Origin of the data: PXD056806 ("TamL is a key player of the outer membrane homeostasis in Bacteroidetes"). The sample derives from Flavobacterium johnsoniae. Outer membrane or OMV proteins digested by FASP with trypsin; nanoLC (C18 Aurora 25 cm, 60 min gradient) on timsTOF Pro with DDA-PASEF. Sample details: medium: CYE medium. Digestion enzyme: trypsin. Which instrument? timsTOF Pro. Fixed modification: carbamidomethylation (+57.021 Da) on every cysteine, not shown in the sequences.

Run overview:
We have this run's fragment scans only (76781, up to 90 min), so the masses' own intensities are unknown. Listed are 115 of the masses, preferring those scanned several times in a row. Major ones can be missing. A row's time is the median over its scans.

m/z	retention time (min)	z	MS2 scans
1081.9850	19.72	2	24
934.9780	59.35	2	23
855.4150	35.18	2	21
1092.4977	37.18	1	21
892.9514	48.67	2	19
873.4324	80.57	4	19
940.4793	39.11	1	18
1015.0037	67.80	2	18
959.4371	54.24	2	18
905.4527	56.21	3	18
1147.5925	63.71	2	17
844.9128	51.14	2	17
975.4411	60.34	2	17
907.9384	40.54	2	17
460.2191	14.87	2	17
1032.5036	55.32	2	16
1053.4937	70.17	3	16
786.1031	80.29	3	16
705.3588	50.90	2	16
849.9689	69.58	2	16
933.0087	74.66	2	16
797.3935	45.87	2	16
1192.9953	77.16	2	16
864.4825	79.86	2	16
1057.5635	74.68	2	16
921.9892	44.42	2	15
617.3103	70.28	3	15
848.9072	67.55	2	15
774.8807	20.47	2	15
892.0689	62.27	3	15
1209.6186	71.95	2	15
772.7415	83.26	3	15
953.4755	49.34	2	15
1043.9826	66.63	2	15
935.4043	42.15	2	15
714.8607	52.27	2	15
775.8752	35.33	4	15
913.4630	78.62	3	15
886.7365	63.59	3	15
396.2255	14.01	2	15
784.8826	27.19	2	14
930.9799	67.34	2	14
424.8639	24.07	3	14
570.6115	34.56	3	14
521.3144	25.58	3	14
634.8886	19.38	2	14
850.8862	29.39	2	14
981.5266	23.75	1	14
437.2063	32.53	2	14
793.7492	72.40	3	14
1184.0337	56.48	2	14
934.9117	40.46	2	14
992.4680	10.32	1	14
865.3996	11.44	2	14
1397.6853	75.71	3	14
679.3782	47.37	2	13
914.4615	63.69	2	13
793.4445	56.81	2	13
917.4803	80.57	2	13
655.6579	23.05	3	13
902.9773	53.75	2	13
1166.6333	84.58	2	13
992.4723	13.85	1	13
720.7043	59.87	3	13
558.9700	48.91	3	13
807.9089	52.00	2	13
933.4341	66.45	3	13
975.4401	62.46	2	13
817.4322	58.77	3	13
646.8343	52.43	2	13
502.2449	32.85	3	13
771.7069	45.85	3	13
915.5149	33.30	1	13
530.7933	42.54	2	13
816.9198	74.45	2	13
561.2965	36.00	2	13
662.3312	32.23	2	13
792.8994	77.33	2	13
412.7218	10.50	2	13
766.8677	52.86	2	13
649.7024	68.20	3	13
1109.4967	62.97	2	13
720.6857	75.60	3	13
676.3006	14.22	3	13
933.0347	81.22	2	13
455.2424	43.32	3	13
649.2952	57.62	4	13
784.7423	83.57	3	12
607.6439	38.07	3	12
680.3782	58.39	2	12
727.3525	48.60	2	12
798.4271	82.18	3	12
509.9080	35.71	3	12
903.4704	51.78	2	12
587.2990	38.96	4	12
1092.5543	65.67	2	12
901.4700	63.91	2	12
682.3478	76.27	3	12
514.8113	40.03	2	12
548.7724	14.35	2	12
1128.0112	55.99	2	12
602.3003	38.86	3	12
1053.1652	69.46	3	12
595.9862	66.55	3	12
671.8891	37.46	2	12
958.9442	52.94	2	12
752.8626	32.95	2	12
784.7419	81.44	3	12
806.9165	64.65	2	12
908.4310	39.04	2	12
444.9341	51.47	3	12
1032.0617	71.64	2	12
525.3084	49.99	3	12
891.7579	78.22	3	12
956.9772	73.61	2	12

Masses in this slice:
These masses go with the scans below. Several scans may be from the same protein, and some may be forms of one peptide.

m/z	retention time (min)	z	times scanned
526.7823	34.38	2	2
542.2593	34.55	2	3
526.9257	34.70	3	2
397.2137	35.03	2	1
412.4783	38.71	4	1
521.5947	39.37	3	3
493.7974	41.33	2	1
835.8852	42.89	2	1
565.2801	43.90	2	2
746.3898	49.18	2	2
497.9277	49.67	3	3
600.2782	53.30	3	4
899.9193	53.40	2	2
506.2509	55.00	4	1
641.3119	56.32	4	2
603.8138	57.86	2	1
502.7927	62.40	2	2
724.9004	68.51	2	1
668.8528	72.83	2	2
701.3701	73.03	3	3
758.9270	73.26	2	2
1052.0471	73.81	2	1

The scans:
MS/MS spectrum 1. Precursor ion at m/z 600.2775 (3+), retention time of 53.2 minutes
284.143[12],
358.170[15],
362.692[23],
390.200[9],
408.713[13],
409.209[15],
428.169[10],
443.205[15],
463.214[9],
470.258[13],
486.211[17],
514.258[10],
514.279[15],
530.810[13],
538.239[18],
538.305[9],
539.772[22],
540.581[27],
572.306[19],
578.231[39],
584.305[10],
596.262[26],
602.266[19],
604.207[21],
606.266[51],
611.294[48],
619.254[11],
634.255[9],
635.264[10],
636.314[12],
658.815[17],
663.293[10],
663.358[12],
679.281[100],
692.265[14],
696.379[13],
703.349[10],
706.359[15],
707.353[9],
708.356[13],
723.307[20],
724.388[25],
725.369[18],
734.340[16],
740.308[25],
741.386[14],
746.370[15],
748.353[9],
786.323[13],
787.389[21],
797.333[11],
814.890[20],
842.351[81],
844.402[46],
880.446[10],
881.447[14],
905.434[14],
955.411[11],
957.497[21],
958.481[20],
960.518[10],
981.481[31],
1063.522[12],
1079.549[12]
Best hit: FEGHYPILYTGECGR, 90%
Protein: Glycine dehydrogenase (decarboxylating) (gcvP, A5FMT0)
Fragment assignments:
mz,ion
679.281,y6
842.351,y7
606.266,a5
611.294,b10++
844.402,b7
578.231,y5
957.497,b8
955.411,y8
634.255,b5

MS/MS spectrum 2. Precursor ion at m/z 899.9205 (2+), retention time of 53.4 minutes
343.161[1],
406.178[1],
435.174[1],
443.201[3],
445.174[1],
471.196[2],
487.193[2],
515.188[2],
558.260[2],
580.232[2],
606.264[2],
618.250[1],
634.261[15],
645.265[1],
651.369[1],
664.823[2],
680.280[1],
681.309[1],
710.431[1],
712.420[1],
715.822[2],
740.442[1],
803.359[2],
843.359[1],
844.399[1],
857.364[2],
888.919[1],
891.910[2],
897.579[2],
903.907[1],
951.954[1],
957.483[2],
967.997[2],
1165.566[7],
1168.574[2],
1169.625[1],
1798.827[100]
The same neutral mass as scan 1, in a different charge state and at about the same time. Shared peaks include scan 1's b5, b7 and b8.
Best hit: FEGHYPILYTGECGR, 90%
Protein: Glycine dehydrogenase (decarboxylating) (gcvP, A5FMT0)
Fragment assignments:
mz,ion
1798.827,prec
634.261,b5
1165.566,y10
443.201,a4
606.264,a5
664.823,y11++
471.196,b4
957.483,b8
844.399,b7

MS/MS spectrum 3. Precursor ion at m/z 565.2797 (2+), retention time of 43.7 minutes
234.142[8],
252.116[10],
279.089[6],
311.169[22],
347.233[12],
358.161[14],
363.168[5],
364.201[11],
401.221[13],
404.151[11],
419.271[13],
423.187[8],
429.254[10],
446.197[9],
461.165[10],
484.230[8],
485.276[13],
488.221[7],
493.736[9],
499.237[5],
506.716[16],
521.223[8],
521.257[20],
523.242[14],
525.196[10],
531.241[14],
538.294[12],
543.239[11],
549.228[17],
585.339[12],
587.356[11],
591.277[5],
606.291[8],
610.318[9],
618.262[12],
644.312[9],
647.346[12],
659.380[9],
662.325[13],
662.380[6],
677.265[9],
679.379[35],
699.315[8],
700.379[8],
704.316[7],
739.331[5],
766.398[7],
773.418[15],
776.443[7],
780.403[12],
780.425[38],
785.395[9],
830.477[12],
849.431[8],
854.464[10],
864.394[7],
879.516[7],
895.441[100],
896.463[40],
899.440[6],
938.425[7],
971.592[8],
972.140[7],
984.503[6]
Best hit: AYDTFNALSK, 99%
Protein: 2-succinyl-5-enolpyruvyl-6-hydroxy-3-cyclohexene-1-carboxylate synthase (menD, A5FG67)
Fragment assignments:
mz,ion
895.441,y8
780.425,y7
679.379,y6
521.257,y9-NH3++
347.233,y3
234.142,y2
363.168,internal TFN

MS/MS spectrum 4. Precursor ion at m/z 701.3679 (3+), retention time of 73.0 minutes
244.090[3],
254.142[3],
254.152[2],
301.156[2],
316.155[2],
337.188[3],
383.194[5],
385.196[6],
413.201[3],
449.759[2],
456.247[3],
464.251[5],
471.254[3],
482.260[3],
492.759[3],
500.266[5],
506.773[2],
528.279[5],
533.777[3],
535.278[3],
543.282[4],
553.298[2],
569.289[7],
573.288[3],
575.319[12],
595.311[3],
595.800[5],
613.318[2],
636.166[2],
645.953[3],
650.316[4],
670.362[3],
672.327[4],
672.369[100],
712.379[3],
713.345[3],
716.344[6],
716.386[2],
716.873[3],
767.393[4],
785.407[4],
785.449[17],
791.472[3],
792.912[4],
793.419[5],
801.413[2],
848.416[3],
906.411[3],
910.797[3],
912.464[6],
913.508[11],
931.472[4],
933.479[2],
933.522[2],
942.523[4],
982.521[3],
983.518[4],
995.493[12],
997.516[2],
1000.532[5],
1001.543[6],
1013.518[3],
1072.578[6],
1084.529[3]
Best hit: EAVTVSELTTASQLPASLER, 90%
Protein: Glycine dehydrogenase (decarboxylating) (gcvP, A5FMT0)
Fragment assignments:
mz,ion
672.369,y6
785.449,y7
575.319,y5
913.508,y8
569.289,b6-H2O
716.344,b7
1001.543,y9 iso1
912.464,b9-H2O
383.194,b4-H2O
1000.532,y9
500.266,b5
793.419,y15-NH3++
983.518,y9-NH3
792.912,y15-H2O++
942.523,y18-H2O++
982.521,y9-H2O
1013.518,b10-H2O
482.260,b5-H2O

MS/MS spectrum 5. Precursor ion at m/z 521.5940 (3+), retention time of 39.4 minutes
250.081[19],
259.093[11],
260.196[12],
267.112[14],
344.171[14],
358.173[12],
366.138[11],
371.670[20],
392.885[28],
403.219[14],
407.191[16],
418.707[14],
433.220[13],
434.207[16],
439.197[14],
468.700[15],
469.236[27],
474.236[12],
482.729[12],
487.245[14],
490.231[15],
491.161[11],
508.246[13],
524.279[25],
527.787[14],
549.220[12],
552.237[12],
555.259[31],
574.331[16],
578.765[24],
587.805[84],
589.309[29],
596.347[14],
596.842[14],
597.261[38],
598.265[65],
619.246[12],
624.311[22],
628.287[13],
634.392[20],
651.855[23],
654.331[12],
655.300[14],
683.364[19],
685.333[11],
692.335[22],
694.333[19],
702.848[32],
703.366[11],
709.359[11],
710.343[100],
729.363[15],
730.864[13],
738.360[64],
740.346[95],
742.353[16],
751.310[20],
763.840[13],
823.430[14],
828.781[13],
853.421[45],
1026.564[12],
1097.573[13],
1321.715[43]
Best hit: SATEHAILNANYMK, 99%
Protein: Glycine dehydrogenase (decarboxylating) (gcvP, A5FMT0)
Fragment assignments:
mz,ion
710.343,b7
740.346,y6
587.805,y10++
738.360,y13++
853.421,y7
597.261,b6
702.848,y12++
555.259,y4
469.236,b9++
692.335,b7-H2O
694.333,y12-NH3++
729.363,y13-H2O++
823.430,b8
403.219,b8-H2O++
418.707,y7-NH3++

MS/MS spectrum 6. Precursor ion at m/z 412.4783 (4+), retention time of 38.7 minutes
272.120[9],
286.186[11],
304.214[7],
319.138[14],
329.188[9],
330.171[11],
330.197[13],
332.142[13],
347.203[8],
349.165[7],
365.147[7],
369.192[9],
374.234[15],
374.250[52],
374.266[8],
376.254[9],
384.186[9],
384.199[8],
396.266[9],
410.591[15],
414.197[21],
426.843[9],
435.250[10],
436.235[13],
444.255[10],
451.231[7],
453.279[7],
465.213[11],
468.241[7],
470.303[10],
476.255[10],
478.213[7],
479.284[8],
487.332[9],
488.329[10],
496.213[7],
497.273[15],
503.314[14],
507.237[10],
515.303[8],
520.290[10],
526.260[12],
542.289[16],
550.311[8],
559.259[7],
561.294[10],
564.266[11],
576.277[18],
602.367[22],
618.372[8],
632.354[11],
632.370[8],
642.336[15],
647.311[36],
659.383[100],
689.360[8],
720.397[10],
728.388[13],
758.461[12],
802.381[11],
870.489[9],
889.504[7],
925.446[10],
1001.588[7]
Best hit: AFKENGIEVGDIAKR, 99%
Protein: Glycine dehydrogenase (decarboxylating) (gcvP, A5FMT0)
Fragment assignments:
mz,ion
659.383,y6
374.250,y3
647.311,b6
602.367,y5
414.197,internal ENGI
642.336,y12-NH3++
330.197,y6++
728.388,b14-NH3++
758.461,y7
286.186,y2-NH3
444.255,y8++
470.303,y4-NH3
520.290,y10-H2O++
435.250,y8-H2O++
476.255,b4
487.332,y4
347.203,b3

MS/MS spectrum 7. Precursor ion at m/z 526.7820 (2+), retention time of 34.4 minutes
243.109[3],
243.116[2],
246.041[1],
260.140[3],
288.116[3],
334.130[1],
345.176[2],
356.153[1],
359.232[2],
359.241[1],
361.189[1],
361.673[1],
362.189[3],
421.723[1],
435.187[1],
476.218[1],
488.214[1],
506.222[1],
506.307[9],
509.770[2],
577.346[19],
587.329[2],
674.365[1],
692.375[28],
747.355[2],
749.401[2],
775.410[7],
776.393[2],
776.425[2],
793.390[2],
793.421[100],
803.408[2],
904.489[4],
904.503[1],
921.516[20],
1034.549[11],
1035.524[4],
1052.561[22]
Best hit: MKTDAFALR, 99%
Protein: Glycine dehydrogenase (decarboxylating) (gcvP, A5FMT0)
Fragment assignments:
mz,ion
793.421,y7
692.375,y6
1052.561,prec
921.516,y8
577.346,y5
506.307,y4
775.410,y7-H2O
904.489,y8-NH3
260.140,b2
747.355,b7-H2O
345.176,internal KTD
776.393,y7-NH3
243.116,b2-NH3
361.189,b3
359.241,y3
435.187,internal TDAF
674.365,y6-H2O
476.218,b4

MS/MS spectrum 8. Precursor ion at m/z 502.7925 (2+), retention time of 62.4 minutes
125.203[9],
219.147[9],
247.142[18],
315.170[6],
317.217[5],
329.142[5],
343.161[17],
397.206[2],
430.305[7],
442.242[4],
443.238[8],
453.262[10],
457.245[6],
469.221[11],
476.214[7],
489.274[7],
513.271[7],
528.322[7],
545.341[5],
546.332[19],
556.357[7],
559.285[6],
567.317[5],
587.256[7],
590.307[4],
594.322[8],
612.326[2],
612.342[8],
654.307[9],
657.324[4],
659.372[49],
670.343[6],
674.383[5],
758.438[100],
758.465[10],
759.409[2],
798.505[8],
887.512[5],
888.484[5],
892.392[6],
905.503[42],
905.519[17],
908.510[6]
Best hit: VFVNDILGK, 99%
Protein: Proprotein convertase, P (Fjoh_0798, A5FLU4)
Fragment assignments:
mz,ion
758.438,y7
659.372,y6
905.503,y8
247.142,b2
343.161,internal NDI
453.262,y8++
219.147,a2
476.214,internal FVND
430.305,y4
670.343,b6-H2O
888.484,y8-NH3
887.512,y8-H2O
317.217,y3
329.142,internal VND
442.242,b4-H2O

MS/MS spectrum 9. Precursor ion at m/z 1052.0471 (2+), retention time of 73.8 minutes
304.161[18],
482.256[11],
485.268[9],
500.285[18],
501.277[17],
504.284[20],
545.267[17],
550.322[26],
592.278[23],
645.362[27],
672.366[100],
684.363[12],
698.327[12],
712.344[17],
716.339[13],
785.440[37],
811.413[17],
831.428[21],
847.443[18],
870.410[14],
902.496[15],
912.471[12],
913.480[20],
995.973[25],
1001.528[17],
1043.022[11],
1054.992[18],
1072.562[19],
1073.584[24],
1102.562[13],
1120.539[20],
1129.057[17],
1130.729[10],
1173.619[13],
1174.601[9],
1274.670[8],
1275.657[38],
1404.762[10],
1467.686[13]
Against scan 4, the neutral mass is about 1.00 Da heavier. Recurring here: that scan's b7, y6 and y7. Shifted by that mass: scan 4's y9 to 1001.528.
Best hit: EAVTVSELTTASQ[Deamidated]LPASLER, 90%
Protein: Glycine dehydrogenase (decarboxylating) (gcvP, A5FMT0)
Fragment assignments:
mz,ion
672.366,y6
785.440,y7
504.284,y4
1072.562,y10
304.161,y2
811.413,b8-H2O
1001.528,y9
716.339,b7
1102.562,b11
1173.619,y11
698.327,b7-H2O
912.471,b9-H2O
482.256,b5-H2O
1043.022,prec-H2O++
1274.670,y12

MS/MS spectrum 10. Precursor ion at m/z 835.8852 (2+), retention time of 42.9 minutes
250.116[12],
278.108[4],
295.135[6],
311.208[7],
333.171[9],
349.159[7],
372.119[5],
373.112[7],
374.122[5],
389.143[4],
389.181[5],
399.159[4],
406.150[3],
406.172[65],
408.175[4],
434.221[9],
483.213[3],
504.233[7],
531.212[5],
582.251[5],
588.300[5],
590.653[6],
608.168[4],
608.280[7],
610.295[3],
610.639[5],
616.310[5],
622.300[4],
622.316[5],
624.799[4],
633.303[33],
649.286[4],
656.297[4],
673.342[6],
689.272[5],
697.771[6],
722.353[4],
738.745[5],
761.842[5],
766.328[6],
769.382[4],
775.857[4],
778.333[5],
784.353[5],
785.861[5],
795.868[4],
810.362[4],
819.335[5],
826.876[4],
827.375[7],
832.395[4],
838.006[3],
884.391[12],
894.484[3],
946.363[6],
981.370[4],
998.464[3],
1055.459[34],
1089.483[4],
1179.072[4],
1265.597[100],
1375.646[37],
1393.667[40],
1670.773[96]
Best hit: NYQPIGNDFTSTEGK, 99%
Protein: Candidate beta-xylosidase/alpha-L-arabinofuranosidase Glycoside hydrolase family 43 (Fjoh_4249, A5FC13)
Fragment assignments:
mz,ion
1265.597,y12
406.172,b3
1393.667,y13
1375.646,y13-H2O
1055.459,y10
633.303,y12++
250.116,a2
884.391,y8
434.221,y4
333.171,y3
504.233,y5-NH3
827.375,prec-NH3++
673.342,b6
389.181,internal YQP
616.310,b5
624.799,y12-NH3++
278.108,b2
656.297,b6-NH3
826.876,prec-H2O++
622.300,y6
389.143,b3-NH3
769.382,y7

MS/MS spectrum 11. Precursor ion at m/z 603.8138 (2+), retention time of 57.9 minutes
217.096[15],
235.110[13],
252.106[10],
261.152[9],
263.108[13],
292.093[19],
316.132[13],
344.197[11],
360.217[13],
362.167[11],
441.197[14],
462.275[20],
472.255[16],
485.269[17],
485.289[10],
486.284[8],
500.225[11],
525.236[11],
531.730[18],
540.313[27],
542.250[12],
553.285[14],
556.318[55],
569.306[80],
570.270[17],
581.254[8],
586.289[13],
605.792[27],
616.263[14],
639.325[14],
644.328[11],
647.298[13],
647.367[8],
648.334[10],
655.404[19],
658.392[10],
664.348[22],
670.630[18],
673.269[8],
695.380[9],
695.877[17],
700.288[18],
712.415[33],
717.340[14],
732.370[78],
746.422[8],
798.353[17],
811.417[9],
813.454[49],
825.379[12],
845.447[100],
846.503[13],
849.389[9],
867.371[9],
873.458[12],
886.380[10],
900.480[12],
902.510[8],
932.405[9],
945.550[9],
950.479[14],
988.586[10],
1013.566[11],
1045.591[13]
Best hit: DFVLYPNPNK, 99%
Protein: Proprotein convertase, P (Fjoh_0798, A5FLU4)
Fragment assignments:
mz,ion
845.447,y7
569.306,y5
732.370,y6
472.255,y4
235.110,a2
362.167,b3
261.152,y2

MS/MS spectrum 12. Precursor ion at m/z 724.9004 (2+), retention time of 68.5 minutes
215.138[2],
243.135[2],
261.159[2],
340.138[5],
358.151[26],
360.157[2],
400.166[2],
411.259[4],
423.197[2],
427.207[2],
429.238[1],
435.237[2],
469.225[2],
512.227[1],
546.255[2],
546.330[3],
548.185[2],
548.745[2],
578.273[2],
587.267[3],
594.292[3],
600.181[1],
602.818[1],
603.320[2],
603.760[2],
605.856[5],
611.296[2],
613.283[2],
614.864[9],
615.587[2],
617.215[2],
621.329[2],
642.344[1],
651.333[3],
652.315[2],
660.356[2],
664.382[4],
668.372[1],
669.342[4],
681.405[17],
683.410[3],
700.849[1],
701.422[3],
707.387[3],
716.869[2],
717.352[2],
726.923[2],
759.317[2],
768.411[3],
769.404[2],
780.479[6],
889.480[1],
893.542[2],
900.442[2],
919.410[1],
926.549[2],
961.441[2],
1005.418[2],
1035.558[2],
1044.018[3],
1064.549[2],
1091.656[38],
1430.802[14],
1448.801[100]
Best hit: GYHPTIVPAPIQR, 65%
Protein: Glycine dehydrogenase (decarboxylating) (gcvP, A5FMT0), if the peptide is right
Fragment assignments:
mz,ion
1448.801,prec
1091.656,y10
358.151,b3
681.405,y6
614.864,y11++
780.479,y7
605.856,y11-H2O++
340.138,b3-H2O
411.259,internal PTIV
669.342,b6
664.382,y6-NH3
546.330,y10++
768.411,b7
651.333,b6-H2O
893.542,y8

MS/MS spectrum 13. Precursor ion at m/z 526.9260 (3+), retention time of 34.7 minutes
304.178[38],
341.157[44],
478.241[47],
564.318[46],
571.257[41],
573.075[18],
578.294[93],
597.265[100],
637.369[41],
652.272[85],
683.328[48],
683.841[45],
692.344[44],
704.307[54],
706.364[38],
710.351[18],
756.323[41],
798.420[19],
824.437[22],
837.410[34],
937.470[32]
Relative to scan 5, the neutral mass is about 16.00 Da heavier. Recurring here: that scan's b6 and b7. Moved by the same mass: scan 5's y4 to 571.257.
Best hit: SATEHAILNANYM[Oxidation]K, 90%
Protein: Glycine dehydrogenase (decarboxylating) (gcvP, A5FMT0)
Fragment assignments:
mz,ion
597.265,b6
578.294,y5-CH4SO
692.344,b7-H2O
571.257,y4
937.470,b9
710.351,b7

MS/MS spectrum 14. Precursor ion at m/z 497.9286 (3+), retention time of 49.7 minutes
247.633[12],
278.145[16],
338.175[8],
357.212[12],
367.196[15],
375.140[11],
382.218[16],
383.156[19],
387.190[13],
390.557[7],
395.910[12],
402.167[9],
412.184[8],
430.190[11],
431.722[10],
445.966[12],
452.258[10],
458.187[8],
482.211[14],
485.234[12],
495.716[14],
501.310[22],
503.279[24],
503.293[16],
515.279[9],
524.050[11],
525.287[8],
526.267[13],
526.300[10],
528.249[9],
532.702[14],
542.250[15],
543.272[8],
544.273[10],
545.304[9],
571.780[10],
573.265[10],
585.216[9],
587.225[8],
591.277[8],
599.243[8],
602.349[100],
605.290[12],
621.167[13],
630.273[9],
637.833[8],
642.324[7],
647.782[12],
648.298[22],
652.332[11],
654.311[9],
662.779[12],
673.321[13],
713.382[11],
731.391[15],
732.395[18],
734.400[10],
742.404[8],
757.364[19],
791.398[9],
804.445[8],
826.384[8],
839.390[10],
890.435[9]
Best hit: AFKEN[Deamidated]GIEVGDIAK, 85%
Protein: Glycine dehydrogenase (decarboxylating) (gcvP, A5FMT0)
Fragment assignments:
mz,ion
602.349,y6
503.279,y5
648.298,b6
731.391,y7
430.190,internal KEN[Deamidated]G
713.382,y7-H2O
573.265,b5-H2O
591.277,b5

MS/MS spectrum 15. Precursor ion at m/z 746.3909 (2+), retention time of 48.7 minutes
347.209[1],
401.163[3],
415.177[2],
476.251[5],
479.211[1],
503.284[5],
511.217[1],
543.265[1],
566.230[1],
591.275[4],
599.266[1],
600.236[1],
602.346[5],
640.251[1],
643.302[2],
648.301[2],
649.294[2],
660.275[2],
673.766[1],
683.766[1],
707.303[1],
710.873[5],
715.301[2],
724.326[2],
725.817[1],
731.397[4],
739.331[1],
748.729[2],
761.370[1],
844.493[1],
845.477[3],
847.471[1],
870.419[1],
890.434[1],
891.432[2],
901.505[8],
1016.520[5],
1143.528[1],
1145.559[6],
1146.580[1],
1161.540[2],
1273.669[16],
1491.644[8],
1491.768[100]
The same neutral mass as scan 14, at another charge. Recurring here: scan 14's b5, b6, y5, y6 and y7.
Best hit: AFKEN[Deamidated]GIEVGDIAK, 99%
Protein: Glycine dehydrogenase (decarboxylating) (gcvP, A5FMT0)
Fragment assignments:
mz,ion
1491.768,prec
1273.669,y12
901.505,y9
1145.559,y11
602.346,y6
476.251,b4
1016.520,y10
503.284,y5
710.873,y13++
731.397,y7
591.275,b5
1161.540,b11
648.301,b6
890.434,b8
347.209,b3
1143.528,b11-H2O
844.493,y8
761.370,b7

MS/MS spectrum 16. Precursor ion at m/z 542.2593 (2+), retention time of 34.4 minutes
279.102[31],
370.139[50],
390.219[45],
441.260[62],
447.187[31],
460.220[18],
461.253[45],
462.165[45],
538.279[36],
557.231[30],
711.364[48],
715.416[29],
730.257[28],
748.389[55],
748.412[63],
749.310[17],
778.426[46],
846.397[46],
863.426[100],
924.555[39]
Best hit: GYDLNNIM[Oxidation]K, 90%
Protein: Carboxypeptidase-like regulatory domain-containing protein (SAMN05444388_105209, A0A1M5P2J0)
Fragment assignments:
mz,ion
863.426,y7
748.412,y6
846.397,y7-NH3

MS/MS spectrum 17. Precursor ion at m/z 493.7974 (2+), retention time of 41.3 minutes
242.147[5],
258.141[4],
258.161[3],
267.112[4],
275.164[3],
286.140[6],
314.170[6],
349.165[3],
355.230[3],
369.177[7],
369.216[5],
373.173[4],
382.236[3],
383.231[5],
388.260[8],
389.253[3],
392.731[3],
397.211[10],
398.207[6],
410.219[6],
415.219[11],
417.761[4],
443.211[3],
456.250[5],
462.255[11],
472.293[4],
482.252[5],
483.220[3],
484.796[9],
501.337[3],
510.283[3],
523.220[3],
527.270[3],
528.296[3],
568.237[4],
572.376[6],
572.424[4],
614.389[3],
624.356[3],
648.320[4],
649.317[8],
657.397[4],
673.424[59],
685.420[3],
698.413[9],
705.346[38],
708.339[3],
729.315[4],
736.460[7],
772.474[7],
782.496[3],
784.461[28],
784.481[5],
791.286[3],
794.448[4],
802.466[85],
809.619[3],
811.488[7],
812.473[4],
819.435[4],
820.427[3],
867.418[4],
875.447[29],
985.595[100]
Best hit: AIETAILQK, 99%
Protein: 2-succinyl-5-enolpyruvyl-6-hydroxy-3-cyclohexene-1-carboxylate synthase (menD, A5FG67)
Fragment assignments:
mz,ion
802.466,y7
673.424,y6
784.461,y7-H2O
415.219,b4
397.211,b4-H2O
484.796,prec-H2O++
388.260,y3
572.376,y5
314.170,b3
392.731,y7-H2O++
501.337,y4
Likely co-fragmented peptide: IGLGADLSDK, 2+, precursor 494.77. Ions: y4 462.255, y6 648.320, y7 705.346, y9 875.447

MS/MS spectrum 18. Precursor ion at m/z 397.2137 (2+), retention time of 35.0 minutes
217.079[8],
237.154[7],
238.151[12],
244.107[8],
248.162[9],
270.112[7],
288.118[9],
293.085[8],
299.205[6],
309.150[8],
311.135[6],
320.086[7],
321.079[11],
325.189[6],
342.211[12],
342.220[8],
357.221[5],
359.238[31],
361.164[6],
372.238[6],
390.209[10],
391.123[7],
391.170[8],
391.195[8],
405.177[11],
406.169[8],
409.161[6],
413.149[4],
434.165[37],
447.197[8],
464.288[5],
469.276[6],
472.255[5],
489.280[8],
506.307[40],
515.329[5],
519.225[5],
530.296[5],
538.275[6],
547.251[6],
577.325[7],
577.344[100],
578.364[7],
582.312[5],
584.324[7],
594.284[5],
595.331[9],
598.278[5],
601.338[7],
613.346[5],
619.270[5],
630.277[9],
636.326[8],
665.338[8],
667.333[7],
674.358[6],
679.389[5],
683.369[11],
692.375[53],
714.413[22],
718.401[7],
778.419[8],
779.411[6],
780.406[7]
Relative to scan 7, this peptide measures about 259.14 Da lighter. Recurring here: that scan's y3, y4, y5 and y6. Moved by the same mass: scan 7's b4 to 217.079 (b2 here).
Best hit: TDAFALR, 98%
Protein: Glycine dehydrogenase (decarboxylating) (gcvP, A5FMT0)
Fragment assignments:
mz,ion
577.344,y5
692.375,y6
506.307,y4
359.238,y3
342.211,y3-NH3
405.177,internal DAFA
288.118,b3
217.079,b2
489.280,y4-NH3
674.358,y6-H2O

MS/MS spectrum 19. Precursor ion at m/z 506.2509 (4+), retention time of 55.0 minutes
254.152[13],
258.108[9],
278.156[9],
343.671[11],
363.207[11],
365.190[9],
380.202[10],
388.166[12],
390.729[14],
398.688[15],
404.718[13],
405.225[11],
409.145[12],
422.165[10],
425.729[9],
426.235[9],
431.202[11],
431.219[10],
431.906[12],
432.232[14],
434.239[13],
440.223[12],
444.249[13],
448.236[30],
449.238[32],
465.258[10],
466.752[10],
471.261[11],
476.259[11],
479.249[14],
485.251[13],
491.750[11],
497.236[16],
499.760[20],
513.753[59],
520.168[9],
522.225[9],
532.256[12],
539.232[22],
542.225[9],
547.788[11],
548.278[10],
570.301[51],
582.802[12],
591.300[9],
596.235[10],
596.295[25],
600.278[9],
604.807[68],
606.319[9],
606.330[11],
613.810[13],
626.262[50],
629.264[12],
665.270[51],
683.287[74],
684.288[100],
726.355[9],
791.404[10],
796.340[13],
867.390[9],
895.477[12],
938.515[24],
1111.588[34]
Best hit: KDLSLNHSMISLGSCTMK, 99%
Protein: Glycine dehydrogenase (decarboxylating) (gcvP, A5FMT0)
Fragment assignments:
mz,ion
683.287,y6
604.807,b11-H2O++
513.753,b9++
665.270,y6-H2O
570.301,b10++
626.262,y5
448.236,b8++
539.232,y4
398.688,y7++
404.718,b7++
444.249,b4
613.810,b11++
895.477,b8
791.404,b7-NH3
278.156,y2
426.235,b4-H2O

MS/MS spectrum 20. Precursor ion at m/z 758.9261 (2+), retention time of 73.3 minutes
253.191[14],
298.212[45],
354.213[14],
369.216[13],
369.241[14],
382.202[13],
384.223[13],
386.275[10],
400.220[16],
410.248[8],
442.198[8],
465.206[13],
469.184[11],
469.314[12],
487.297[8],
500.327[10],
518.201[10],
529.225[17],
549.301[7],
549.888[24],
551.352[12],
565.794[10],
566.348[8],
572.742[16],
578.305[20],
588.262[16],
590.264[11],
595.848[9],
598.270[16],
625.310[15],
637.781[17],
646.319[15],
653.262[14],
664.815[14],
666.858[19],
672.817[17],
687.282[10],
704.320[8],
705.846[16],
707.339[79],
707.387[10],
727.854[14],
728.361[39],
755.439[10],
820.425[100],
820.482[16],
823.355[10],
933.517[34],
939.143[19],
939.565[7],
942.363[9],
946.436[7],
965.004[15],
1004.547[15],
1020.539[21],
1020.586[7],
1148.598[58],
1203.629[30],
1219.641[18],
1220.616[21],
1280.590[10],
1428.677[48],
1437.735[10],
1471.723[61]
Best hit: IALAQSIIEICSAK, 99%
Protein: 2-succinyl-5-enolpyruvyl-6-hydroxy-3-cyclohexene-1-carboxylate synthase (menD, A5FG67)
Fragment assignments:
mz,ion
820.425,y7
707.339,y6
1148.598,y10
298.212,b3
933.517,y8
1020.539,y9
578.305,y5
666.858,y12++
1219.641,y11
400.220,internal LAQS
465.206,y4
384.223,internal ALAQ
565.794,y10-H2O++
939.565,b9

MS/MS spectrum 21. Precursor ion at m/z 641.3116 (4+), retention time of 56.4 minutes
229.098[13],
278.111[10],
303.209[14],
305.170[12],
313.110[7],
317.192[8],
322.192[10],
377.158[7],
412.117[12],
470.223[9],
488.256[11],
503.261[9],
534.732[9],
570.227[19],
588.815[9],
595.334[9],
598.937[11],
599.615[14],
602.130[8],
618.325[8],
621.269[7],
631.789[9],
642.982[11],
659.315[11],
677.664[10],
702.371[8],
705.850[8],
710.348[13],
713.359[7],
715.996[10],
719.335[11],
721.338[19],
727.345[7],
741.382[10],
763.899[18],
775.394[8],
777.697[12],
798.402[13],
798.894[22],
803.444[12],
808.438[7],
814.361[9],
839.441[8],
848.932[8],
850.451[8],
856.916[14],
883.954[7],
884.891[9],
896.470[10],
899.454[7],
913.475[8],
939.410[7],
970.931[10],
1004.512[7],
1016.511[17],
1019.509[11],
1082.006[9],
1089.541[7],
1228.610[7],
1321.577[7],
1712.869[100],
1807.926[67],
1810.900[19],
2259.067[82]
Best hit: FGVPMGYGGPHAAYFATKDEYKR, 90%
Protein: Glycine dehydrogenase (decarboxylating) (gcvP, A5FMT0)
Fragment assignments:
mz,ion
2259.067,y20
1810.900,y16
721.338,y19+++
303.209,y2
710.348,y5
488.256,y12+++
677.664,y18+++
848.932,y14++

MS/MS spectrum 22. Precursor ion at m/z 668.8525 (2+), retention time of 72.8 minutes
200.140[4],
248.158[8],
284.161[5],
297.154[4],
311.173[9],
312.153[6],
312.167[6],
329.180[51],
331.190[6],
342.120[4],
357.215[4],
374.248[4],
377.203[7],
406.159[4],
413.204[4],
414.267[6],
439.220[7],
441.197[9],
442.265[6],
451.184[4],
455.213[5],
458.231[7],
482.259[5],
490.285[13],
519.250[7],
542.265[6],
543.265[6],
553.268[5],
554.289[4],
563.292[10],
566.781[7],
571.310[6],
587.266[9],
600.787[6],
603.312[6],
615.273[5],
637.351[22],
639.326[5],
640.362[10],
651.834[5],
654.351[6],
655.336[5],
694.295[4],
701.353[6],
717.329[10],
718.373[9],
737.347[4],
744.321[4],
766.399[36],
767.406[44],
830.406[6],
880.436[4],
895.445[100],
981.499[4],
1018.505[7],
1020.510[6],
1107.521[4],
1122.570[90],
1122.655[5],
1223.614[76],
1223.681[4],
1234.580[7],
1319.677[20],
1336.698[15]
Best hit: ITNLEEFLETK, 99%
Protein: 2-succinyl-5-enolpyruvyl-6-hydroxy-3-cyclohexene-1-carboxylate synthase (menD, A5FG67)
Fragment assignments:
mz,ion
895.445,y7
1122.570,y9
1223.614,y10
329.180,b3
766.399,y6
637.351,y5
1336.698,prec
490.285,y4
311.173,b3-H2O
248.158,y2
439.220,y7-H2O++
377.203,y3
603.312,y10-H2O++
442.265,b4
571.310,b5
830.406,b7-NH3
312.153,b3-NH3
553.268,y9-NH3++
554.289,b5-NH3
406.159,internal EEF

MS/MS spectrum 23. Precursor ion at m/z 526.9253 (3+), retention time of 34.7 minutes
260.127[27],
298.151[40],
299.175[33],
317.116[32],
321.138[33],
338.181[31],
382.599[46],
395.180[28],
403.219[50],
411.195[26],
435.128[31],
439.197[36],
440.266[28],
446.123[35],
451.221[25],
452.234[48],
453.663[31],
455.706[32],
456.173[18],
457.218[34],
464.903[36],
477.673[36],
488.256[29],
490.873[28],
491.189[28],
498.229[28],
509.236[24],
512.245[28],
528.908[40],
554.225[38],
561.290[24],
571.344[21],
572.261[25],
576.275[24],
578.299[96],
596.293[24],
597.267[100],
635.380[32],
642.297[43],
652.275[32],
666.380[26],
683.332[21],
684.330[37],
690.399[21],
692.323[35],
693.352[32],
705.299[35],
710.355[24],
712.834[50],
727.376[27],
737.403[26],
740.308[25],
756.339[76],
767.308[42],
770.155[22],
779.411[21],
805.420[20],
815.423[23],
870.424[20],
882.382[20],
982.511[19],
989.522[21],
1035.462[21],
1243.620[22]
Against scan 5, this peptide measures about 15.99 Da heavier. Shared peaks include scan 5's b6 and b7. Shifted by that mass: scan 5's y6 to 756.339.
Best hit: SATEHAILNANYM[Oxidation]K, 90%
Protein: Glycine dehydrogenase (decarboxylating) (gcvP, A5FMT0)
Fragment assignments:
mz,ion
597.267,b6
578.299,y5-CH4SO
756.339,y6
403.219,b8-H2O++
642.297,y5
439.197,internal ATEH
457.218,y3
299.175,internal LNA
260.127,b3
710.355,b7
805.420,b8-H2O
982.511,y8

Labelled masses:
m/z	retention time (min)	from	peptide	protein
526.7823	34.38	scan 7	MKTDAFALR	gcvP
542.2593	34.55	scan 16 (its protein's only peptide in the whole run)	GYDLNNIM[Oxidation]K	Carboxypeptidase-like regulatory domain-containing protein (A0A1M5P2J0) (rests on one peptide)
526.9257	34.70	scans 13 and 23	SATEHAILNANYM[Oxidation]K	gcvP
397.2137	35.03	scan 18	TDAFALR	gcvP
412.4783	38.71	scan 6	AFKENGIEVGDIAKR	gcvP
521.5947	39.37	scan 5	SATEHAILNANYMK	gcvP
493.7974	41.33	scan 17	AIETAILQK	menD
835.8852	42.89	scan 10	NYQPIGNDFTSTEGK	Candidate beta-xylosidase/alpha-L-arabinofuranosidase Glycoside hydrolase family 43 (A5FC13)
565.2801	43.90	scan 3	AYDTFNALSK	menD
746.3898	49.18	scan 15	AFKEN[Deamidated]GIEVGDIAK	gcvP
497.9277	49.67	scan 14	AFKEN[Deamidated]GIEVGDIAK	gcvP
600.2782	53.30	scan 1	FEGHYPILYTGECGR	gcvP
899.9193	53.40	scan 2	FEGHYPILYTGECGR	gcvP
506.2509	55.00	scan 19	KDLSLNHSMISLGSCTMK	gcvP
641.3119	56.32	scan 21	FGVPMGYGGPHAAYFATKDEYKR	gcvP
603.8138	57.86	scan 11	DFVLYPNPNK	Proprotein convertase, P (A5FLU4)
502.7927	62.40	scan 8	VFVNDILGK	Proprotein convertase, P (A5FLU4)
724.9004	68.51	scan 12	GYHPTIVPAPIQR (uncertain)	gcvP, if the peptide is right
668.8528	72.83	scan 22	ITNLEEFLETK	menD
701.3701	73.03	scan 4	EAVTVSELTTASQLPASLER	gcvP
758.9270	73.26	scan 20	IALAQSIIEICSAK	menD
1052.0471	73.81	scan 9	EAVTVSELTTASQ[Deamidated]LPASLER	gcvP

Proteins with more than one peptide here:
- Scans 1, 2, 4, 5, 6, 7, 9, 13, 14, 15, 18, 19, 21 and 23: 9 peptides of Glycine dehydrogenase (decarboxylating) (gcvP, A5FMT0). These scans cover residues 1-9, 269-291, 442-461, 490-507, 771-784, 787-801 and 812-826 of its 949 residues. Scan 12 may belong here too.
- Scans 3, 17, 20 and 22: 4 peptides of 2-succinyl-5-enolpyruvyl-6-hydroxy-3-cyclohexene-1-carboxylate synthase (menD, A5FG67). These scans cover residues 6-19, 149-157, 183-193 and 309-318 of its 554 residues.
- Scans 8 and 11: 2 peptides of Proprotein convertase, P (Fjoh_0798, A5FLU4). These scans cover residues 808-817 and 833-841 of its 886 residues.